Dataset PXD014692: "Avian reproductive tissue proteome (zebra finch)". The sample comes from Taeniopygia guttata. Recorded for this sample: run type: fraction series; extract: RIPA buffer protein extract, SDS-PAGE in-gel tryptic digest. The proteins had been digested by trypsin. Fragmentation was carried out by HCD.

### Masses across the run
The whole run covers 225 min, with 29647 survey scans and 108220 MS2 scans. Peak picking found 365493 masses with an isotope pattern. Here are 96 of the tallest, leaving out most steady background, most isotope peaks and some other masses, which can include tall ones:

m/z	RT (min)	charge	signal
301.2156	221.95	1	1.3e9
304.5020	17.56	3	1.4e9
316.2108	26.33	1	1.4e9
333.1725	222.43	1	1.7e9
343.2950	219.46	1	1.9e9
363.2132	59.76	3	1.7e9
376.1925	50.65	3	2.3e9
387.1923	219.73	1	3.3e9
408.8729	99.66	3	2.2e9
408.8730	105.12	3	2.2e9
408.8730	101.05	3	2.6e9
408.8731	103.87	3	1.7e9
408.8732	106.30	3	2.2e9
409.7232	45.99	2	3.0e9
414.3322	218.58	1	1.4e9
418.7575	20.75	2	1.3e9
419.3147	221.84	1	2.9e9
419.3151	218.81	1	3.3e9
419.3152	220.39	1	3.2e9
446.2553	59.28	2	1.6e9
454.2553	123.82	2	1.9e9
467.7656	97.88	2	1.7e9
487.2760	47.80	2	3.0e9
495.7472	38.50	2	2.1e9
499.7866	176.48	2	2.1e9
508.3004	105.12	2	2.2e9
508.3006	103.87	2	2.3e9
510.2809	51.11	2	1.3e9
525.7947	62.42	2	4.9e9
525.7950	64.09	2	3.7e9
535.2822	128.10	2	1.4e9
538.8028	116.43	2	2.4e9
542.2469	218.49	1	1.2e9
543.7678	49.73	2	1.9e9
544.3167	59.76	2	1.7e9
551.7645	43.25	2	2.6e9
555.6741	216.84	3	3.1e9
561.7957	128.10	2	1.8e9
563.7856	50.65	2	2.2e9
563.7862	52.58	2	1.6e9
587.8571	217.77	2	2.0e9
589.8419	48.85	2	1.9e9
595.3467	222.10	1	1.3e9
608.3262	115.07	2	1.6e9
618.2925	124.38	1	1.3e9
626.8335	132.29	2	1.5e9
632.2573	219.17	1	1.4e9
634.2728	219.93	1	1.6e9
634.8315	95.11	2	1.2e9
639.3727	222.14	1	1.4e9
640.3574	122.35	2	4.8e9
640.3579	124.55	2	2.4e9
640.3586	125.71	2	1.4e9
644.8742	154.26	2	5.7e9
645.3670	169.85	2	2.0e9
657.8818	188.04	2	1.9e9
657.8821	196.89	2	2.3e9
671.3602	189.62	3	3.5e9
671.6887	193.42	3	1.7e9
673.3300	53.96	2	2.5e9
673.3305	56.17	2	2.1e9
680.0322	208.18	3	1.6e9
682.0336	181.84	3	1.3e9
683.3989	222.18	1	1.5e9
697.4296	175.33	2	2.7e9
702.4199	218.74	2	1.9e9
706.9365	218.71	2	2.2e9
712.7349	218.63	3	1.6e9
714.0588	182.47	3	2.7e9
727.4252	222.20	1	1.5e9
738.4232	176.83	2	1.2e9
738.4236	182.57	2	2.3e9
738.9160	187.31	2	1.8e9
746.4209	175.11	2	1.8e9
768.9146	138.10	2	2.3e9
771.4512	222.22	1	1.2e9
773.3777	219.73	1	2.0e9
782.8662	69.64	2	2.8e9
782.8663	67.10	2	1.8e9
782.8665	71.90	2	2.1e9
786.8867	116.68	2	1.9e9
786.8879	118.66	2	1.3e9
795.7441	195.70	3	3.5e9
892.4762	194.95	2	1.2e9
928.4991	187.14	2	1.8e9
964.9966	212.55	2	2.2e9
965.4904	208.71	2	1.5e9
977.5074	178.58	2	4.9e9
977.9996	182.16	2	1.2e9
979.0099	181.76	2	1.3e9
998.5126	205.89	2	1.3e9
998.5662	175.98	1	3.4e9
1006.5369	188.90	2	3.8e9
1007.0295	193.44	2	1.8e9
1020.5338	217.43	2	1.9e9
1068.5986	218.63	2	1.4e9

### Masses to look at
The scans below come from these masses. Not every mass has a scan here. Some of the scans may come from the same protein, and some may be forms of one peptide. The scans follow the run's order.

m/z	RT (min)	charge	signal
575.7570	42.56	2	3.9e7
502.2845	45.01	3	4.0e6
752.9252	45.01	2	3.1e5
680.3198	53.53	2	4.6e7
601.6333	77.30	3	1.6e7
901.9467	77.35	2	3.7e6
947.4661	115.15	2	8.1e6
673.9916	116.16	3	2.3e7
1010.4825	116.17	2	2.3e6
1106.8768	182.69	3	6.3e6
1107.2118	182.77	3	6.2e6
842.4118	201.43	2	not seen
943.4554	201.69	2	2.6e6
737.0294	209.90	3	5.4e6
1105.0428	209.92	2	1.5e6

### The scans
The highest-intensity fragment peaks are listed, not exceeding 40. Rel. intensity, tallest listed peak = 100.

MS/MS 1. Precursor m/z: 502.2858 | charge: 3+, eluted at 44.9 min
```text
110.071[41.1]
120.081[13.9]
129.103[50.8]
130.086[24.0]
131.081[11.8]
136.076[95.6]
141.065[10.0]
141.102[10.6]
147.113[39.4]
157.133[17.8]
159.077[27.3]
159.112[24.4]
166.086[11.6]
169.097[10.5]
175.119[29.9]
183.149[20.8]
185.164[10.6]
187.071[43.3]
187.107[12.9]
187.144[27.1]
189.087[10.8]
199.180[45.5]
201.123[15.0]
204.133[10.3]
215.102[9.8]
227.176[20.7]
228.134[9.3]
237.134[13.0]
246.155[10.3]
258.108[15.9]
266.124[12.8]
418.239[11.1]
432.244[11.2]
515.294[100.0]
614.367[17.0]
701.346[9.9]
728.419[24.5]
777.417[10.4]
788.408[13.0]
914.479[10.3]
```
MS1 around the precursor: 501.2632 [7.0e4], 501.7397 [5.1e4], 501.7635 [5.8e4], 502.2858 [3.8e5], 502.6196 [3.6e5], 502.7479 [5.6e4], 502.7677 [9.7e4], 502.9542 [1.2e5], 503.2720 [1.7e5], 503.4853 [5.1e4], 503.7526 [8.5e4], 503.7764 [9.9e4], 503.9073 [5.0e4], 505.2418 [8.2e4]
Ion assignments: 110.07 (H immonium); 136.08 (Y immonium); 141.10 (int PA-CO); 169.10 (int PA); 175.12 (y1); 199.18 (a2); 227.18 (b2); 237.13 (int VH); 246.16 (y2); 266.12 (int HQ); 418.24 (y4); 515.29 (y5); 614.37 (y6); 728.42 (b6); 777.42 (y7); 914.48 (y8)
Suggested sequence: LLVHQHYVPATAR, probability 99%
From: Peptidase S1 domain-containing protein (A0A674GJA0)

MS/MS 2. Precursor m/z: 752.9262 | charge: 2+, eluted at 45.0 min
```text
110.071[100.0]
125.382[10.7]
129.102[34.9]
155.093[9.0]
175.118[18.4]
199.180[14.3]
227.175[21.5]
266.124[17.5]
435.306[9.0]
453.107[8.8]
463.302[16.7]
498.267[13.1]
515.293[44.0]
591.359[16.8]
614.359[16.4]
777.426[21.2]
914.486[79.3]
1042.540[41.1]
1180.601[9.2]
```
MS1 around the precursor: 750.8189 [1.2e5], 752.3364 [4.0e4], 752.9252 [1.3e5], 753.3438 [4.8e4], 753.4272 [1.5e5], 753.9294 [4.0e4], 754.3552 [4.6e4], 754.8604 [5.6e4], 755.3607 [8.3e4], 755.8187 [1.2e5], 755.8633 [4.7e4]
Same neutral mass as scan 1, in a different charge state and at about the same time. Recurring here: scan 1's b2, y1, y5, y6, y7 and y8.
Ion assignments: 110.07 (H immonium); 175.12 (y1); 199.18 (a2); 227.18 (b2); 266.12 (int HQ); 435.31 (a4); 463.30 (b4); 498.27 (y5-NH3); 515.29 (y5); 591.36 (b5); 614.36 (y6); 777.43 (y7); 914.49 (y8); 1042.54 (y9)
Suggested sequence: LLVHQHYVPATAR, probability 99%
From: Peptidase S1 domain-containing protein (A0A674GJA0)

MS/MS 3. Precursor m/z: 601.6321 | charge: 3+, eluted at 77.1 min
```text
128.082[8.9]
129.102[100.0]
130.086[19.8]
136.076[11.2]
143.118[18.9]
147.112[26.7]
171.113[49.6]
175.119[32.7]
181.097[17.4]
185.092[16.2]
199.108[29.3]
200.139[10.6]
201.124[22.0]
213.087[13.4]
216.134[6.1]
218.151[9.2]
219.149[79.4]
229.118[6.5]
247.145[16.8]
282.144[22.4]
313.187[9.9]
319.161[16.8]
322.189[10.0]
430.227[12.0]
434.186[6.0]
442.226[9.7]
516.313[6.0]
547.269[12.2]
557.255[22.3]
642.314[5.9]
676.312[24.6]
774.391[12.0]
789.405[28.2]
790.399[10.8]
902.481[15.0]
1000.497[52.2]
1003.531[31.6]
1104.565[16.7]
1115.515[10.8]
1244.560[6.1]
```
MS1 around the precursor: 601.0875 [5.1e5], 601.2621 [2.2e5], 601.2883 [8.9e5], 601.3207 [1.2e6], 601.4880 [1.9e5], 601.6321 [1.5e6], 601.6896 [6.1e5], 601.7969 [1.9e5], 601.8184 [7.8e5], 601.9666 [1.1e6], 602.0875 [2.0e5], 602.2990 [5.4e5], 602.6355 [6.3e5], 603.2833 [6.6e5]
Ion assignments: 175.12 (y1); 219.15 (a2); 247.15 (b2); 313.19 (int PSK); 442.23 (int PSKE); 516.31 (y4); 557.26 (int PSKED); 774.39 (y6); 1000.50 (y8); 1115.52 (y9); 1244.56 (y10)
Suggested sequence: FVPSKEDPEEEVLER, probability 99%
From: Joining chain of multimeric IgA and IgM (JCHAIN, H0YTU6)

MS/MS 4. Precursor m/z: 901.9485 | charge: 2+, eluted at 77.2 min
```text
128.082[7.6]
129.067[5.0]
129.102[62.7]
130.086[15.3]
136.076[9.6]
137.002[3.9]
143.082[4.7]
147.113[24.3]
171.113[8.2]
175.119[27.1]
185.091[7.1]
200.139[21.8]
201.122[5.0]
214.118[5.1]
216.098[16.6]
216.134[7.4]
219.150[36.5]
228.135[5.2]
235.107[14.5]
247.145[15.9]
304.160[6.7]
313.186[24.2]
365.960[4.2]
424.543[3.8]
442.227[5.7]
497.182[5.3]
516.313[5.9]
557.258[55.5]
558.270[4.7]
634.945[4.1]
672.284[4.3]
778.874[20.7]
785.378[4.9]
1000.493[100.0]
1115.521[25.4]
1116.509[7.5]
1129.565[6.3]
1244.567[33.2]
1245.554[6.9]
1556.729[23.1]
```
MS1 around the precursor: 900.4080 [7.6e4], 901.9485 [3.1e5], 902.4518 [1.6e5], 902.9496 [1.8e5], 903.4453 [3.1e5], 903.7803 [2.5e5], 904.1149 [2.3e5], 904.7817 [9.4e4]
The same neutral mass as scan 3, at another charge and at about the same time. Shared peaks include scan 3's b2, y1, y4, y8, y9 and y10.
Ion assignments: 175.12 (y1); 185.09 (int PS); 216.13 (int SK); 219.15 (a2); 247.15 (b2); 304.16 (y2); 313.19 (int PSK); 442.23 (int PSKE); 516.31 (y4); 557.26 (int PSKED); 558.27 (y9^2+); 778.87 (y13^2+); 785.38 (b7-H2O); 1000.49 (y8); 1115.52 (y9); 1244.57 (y10); 1556.73 (y13)
Suggested sequence: FVPSKEDPEEEVLER, probability 99%
From: Joining chain of multimeric IgA and IgM (JCHAIN, H0YTU6)

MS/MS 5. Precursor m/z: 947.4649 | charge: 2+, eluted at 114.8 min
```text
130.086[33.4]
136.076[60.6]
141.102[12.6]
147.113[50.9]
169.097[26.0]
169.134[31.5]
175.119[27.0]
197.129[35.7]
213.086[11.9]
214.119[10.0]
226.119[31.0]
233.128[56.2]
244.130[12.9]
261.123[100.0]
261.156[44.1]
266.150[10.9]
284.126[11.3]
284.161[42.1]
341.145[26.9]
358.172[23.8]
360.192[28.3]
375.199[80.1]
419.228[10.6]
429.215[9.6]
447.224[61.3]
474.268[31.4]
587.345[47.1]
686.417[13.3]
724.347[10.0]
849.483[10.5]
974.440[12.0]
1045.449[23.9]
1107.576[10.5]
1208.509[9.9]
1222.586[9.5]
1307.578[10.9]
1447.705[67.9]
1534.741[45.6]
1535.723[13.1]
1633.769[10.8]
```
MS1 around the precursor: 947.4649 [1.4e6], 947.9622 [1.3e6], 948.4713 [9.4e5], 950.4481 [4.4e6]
Ion assignments: 130.09 (y1-NH3); 136.08 (Y immonium); 147.11 (y1); 169.13 (int PV-CO); 197.13 (int PV); 214.12 (int VN); 226.12 (int PQ); 233.13 (a2); 244.13 (y2-NH3); 261.12 (b2); 261.16 (y2); 266.15 (int PVS-H2O); 284.16 (int PVS); 341.15 (int PQD); 358.17 (y3-NH3); 360.19 (b3); 375.20 (y3); 419.23 (a4); 429.22 (b4-H2O); 447.22 (b4); 474.27 (y4); 587.35 (y5); 686.42 (y6); 724.35 (y12^2+); 849.48 (y7); 1045.45 (b9); 1107.58 (y9); 1208.51 (b10); 1222.59 (y10); 1307.58 (b11); 1447.71 (y12); 1534.74 (y13); 1633.77 (b14)
Suggested sequence: YPVSPQDEEYVLVNNK, probability 98%
From: Joining chain of multimeric IgA and IgM (JCHAIN, H0YTU6)

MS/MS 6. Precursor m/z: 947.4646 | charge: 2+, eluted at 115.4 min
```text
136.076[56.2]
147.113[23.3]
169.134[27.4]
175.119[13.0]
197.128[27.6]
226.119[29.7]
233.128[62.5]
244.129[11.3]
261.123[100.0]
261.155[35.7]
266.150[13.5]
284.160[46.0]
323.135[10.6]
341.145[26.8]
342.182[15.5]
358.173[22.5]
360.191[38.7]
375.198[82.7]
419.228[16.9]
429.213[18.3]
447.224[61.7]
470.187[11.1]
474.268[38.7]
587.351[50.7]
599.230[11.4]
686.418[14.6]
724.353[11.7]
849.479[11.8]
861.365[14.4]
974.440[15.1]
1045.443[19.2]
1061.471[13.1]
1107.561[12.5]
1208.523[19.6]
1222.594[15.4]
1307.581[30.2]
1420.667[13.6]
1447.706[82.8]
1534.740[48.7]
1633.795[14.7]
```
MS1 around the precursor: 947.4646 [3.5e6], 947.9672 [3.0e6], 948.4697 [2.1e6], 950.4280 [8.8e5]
Same precursor as scan 5. The peaks in common include that scan's y5, y6, y7, y9, y10, y12, y12^2+ and y13.
Ion assignments: 136.08 (Y immonium); 147.11 (y1); 169.13 (int PV-CO); 197.13 (int PV); 226.12 (int PQ); 233.13 (a2); 244.13 (y2-NH3); 261.12 (b2); 261.16 (y2); 266.15 (int PVS-H2O); 284.16 (int PVS); 341.15 (int PQD); 342.18 (b3-H2O); 358.17 (y3-NH3); 360.19 (b3); 375.20 (y3); 419.23 (a4); 429.21 (b4-H2O); 447.22 (b4); 470.19 (int PQDE); 474.27 (y4); 587.35 (y5); 599.23 (int PQDEE); 686.42 (y6); 724.35 (y12^2+); 849.48 (y7); 1045.44 (b9); 1107.56 (y9); 1208.52 (b10); 1222.59 (y10); 1307.58 (b11); 1420.67 (b12); 1447.71 (y12); 1534.74 (y13)
Suggested sequence: YPVSPQDEEYVLVNNK, probability 98%
From: Joining chain of multimeric IgA and IgM (JCHAIN, H0YTU6)

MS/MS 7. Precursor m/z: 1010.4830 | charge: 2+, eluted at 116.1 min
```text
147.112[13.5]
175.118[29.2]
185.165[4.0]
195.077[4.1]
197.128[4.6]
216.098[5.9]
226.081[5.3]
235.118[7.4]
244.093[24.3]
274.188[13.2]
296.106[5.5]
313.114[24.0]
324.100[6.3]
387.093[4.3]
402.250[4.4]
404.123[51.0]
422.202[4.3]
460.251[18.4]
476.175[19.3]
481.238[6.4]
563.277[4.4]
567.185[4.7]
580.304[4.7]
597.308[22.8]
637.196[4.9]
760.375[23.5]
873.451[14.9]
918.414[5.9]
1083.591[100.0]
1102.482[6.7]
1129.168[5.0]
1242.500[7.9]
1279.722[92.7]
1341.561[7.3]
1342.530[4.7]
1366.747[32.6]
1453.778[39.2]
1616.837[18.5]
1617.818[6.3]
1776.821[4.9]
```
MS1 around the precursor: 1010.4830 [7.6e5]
Ion assignments: 175.12 (y1); 197.13 (int PV); 216.10 (a2); 226.08 (b2-H2O); 244.09 (b2); 274.19 (y2); 296.11 (int C(+57.02)Y-CO); 324.10 (int C(+57.02)Y); 387.09 (b3-NH3); 404.12 (b3); 460.25 (y4); 567.19 (b4); 597.31 (y5); 637.20 (b5-NH3); 760.38 (y6); 873.45 (y7); 1083.59 (y9); 1279.72 (y11); 1366.75 (y12); 1453.78 (y13); 1616.84 (y14)
Suggested sequence: NEC(+57.02)YSSPVPLLYHGEVR, probability 99%
From: Joining chain of multimeric IgA and IgM (JCHAIN, H0YTU6)

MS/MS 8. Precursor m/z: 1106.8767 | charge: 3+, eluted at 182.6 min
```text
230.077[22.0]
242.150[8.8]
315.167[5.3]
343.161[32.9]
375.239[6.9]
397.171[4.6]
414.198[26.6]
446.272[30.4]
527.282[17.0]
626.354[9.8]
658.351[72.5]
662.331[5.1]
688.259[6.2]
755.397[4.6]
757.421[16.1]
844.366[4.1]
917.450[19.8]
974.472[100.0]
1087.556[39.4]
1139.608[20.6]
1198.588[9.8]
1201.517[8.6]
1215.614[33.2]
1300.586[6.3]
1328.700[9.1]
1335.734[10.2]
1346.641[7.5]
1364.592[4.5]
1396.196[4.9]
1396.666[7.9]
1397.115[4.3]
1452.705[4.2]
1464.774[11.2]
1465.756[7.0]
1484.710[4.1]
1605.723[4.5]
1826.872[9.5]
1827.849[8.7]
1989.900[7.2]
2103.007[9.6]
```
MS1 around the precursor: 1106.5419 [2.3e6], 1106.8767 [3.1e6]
Ion assignments: 230.08 (b2); 242.15 (int IQ); 315.17 (a3); 343.16 (b3); 375.24 (y3); 397.17 (b4-NH3); 414.20 (b4); 446.27 (y4); 527.28 (b5); 626.35 (b6); 658.35 (y6); 688.26 (int PVEC(+57.02)SD); 755.40 (b7); 757.42 (y7); 917.45 (y8); 974.47 (y9); 1087.56 (y10); 1139.61 (b10); 1198.59 (y11-NH3); 1215.61 (y11); 1328.70 (y12); 1335.73 (b12); 1346.64 (y23^2+); 1452.71 (y25^2+); 1464.77 (b13); 1826.87 (b16); 2103.01 (b18)
Suggested sequence: NDIALVELDRPVEC(+57.02)SDYIQLGC(+57.02)VPDASIR selected as M+1, probability 99%
From: Peptidase S1 domain-containing protein (A0A674GJA0)

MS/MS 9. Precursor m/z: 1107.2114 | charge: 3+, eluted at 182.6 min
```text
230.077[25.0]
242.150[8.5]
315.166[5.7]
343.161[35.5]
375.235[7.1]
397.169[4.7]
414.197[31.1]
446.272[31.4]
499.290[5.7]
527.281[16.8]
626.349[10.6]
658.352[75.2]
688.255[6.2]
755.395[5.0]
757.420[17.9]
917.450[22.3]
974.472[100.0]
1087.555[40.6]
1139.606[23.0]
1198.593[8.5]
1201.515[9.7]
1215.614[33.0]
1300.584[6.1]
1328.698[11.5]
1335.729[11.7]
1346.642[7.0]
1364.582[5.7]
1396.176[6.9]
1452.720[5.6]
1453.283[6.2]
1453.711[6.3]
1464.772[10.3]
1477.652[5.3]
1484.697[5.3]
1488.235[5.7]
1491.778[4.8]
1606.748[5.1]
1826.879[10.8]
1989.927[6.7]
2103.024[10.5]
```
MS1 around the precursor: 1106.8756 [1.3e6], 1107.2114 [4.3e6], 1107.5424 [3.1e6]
Ion assignments: 230.08 (b2); 242.15 (int IQ); 315.17 (a3); 343.16 (b3); 375.24 (y3); 397.17 (b4-NH3); 414.20 (b4); 446.27 (y4); 499.29 (a5); 527.28 (b5); 626.35 (b6); 658.35 (y6); 755.40 (b7); 757.42 (y7); 917.45 (y8); 974.47 (y9); 1087.56 (y10); 1139.61 (b10); 1198.59 (y11-NH3); 1215.61 (y11); 1328.70 (y12); 1335.73 (b12); 1346.64 (y23^2+); 1396.18 (y24^2+); 1452.72 (y25^2+); 1464.77 (b13); 1488.24 (y26^2+); 1989.93 (b17); 2103.02 (b18)
Suggested sequence: NDIALVELDRPVEC(+57.02)SDYIQLGC(+57.02)VPDASIR selected as M+2, probability 99%
From: Peptidase S1 domain-containing protein (A0A674GJA0)

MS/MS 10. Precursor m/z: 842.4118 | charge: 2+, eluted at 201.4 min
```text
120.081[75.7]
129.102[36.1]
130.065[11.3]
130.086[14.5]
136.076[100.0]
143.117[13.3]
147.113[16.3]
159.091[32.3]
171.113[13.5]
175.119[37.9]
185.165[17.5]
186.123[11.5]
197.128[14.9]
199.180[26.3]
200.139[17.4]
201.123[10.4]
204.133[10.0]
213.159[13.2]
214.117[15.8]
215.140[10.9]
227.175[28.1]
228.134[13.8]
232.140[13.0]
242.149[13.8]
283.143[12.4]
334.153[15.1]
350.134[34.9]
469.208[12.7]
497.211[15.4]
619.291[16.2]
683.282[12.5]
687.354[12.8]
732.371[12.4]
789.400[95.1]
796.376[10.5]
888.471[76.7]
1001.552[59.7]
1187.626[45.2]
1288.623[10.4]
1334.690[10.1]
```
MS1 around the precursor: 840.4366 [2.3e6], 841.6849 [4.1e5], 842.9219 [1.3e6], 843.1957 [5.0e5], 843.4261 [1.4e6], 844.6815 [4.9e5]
Ion assignments: 120.08 (F immonium); 136.08 (Y immonium); 143.12 (int GL-CO); 159.09 (W immonium); 171.11 (int GL); 175.12 (y1); 185.17 (int LV-CO); 200.14 (int LN-CO); 213.16 (int LV); 228.13 (int LN); 232.14 (y2); 334.15 (int FW); 350.13 (b3); 469.21 (a4); 497.21 (b4); 619.29 (y5); 683.28 (b5); 732.37 (y6); 789.40 (y7); 796.38 (b6); 888.47 (y8); 1001.55 (y9); 1187.63 (y10); 1334.69 (y11)
Suggested sequence: ADYFWLVGLNSWGR, probability 99%
From: Peptidase S1 domain-containing protein (A0A674GJA0)

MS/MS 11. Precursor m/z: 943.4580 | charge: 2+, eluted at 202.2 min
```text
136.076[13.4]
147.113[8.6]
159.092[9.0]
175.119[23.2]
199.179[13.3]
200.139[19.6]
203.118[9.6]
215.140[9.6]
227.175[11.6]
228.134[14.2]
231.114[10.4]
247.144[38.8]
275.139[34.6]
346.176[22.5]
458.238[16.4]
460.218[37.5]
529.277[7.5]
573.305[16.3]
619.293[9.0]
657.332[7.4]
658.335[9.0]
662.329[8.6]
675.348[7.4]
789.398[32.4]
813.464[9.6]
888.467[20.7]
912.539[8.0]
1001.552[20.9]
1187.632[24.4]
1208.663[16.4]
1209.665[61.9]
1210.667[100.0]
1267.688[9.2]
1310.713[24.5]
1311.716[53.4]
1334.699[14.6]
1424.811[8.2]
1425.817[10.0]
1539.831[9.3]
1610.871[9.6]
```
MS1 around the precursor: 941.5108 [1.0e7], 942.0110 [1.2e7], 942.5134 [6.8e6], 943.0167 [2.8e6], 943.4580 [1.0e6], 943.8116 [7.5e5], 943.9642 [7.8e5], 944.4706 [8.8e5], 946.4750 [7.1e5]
Ion assignments: 136.08 (Y immonium); 159.09 (W immonium); 175.12 (y1); 619.29 (y5); 789.40 (y7); 888.47 (y8); 1001.55 (y9); 1187.63 (y10); 1334.70 (y11)
Suggested sequence: GSGADYFWLVGLNSWGR selected as M+1, probability 90%
From: Peptidase S1 domain-containing protein (A0A674GJA0)

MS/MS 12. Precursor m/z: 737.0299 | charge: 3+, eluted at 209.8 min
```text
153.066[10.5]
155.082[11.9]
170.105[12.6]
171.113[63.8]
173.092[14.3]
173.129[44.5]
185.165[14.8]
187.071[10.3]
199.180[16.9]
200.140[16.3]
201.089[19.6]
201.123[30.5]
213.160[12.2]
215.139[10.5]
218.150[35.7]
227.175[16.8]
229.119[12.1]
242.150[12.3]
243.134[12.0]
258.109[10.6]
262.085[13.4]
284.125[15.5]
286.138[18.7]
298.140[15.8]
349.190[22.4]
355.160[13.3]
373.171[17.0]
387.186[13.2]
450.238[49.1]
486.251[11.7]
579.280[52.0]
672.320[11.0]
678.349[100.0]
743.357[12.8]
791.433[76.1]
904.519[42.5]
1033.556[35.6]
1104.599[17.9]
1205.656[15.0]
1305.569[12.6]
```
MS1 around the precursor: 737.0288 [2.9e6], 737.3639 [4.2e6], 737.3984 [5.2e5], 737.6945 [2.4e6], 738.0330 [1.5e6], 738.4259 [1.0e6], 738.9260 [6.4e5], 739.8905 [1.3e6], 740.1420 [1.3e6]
Ion assignments: 155.08 (int AT-H2O); 171.11 (b2); 173.09 (int AT); 185.17 (int LV-CO); 187.07 (int GE); 199.18 (int LL-CO); 200.14 (y2-H2O); 201.09 (int EA); 201.12 (y2-NH3); 213.16 (int LV); 215.14 (int EL-CO); 218.15 (y2); 227.18 (int LL); 229.12 (int VE); 243.13 (int EL); 258.11 (int GEA); 262.09 (int TC(+57.02)); 286.14 (b3); 349.19 (y3); 355.16 (b4-H2O); 373.17 (b4); 387.19 (int SLGE); 450.24 (y4); 486.25 (b5); 579.28 (y5); 672.32 (b7); 678.35 (y6); 743.36 (b8); 791.43 (y7); 904.52 (y8); 1033.56 (y9); 1104.60 (y10); 1305.57 (b13)
Suggested sequence: AVN(+0.98)SLGEATC(+57.02)TAELLVETMAK, probability 99%
From: Myosin light chain kinase, smooth muscle (MYLK, H0Z1F4)

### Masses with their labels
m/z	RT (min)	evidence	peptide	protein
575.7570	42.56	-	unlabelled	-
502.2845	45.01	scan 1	LLVHQHYVPATAR	Peptidase S1 domain-containing protein (A0A674GJA0)
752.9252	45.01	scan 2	LLVHQHYVPATAR	Peptidase S1 domain-containing protein (A0A674GJA0)
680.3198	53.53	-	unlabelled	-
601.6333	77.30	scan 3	FVPSKEDPEEEVLER	JCHAIN
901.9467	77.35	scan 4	FVPSKEDPEEEVLER	JCHAIN
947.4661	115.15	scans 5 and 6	YPVSPQDEEYVLVNNK	JCHAIN
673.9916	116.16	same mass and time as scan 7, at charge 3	NEC(+57.02)YSSPVPLLYHGEVR	JCHAIN
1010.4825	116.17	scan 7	NEC(+57.02)YSSPVPLLYHGEVR	JCHAIN
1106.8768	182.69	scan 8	NDIALVELDRPVEC(+57.02)SDYIQLGC(+57.02)VPDASIR selected as M+1	Peptidase S1 domain-containing protein (A0A674GJA0)
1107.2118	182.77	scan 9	NDIALVELDRPVEC(+57.02)SDYIQLGC(+57.02)VPDASIR selected as M+2	Peptidase S1 domain-containing protein (A0A674GJA0)
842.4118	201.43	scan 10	ADYFWLVGLNSWGR	Peptidase S1 domain-containing protein (A0A674GJA0)
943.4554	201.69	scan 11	GSGADYFWLVGLNSWGR selected as M+1	Peptidase S1 domain-containing protein (A0A674GJA0)
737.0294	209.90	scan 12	AVN(+0.98)SLGEATC(+57.02)TAELLVETMAK	MYLK
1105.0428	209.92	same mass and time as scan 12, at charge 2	AVN(+0.98)SLGEATC(+57.02)TAELLVETMAK	MYLK

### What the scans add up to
- Scans 1, 2, 8, 9, 10 and 11: 4 peptides of Peptidase S1 domain-containing protein (A0A674GJA0). These scans cover residues 349-390 and 462-478 of its 714 residues.
- Scans 3, 4, 5, 6 and 7: 3 peptides of Joining chain of multimeric IgA and IgM (JCHAIN, H0YTU6). These scans cover residues 23-38, 48-62 and 130-146 of its 160 residues.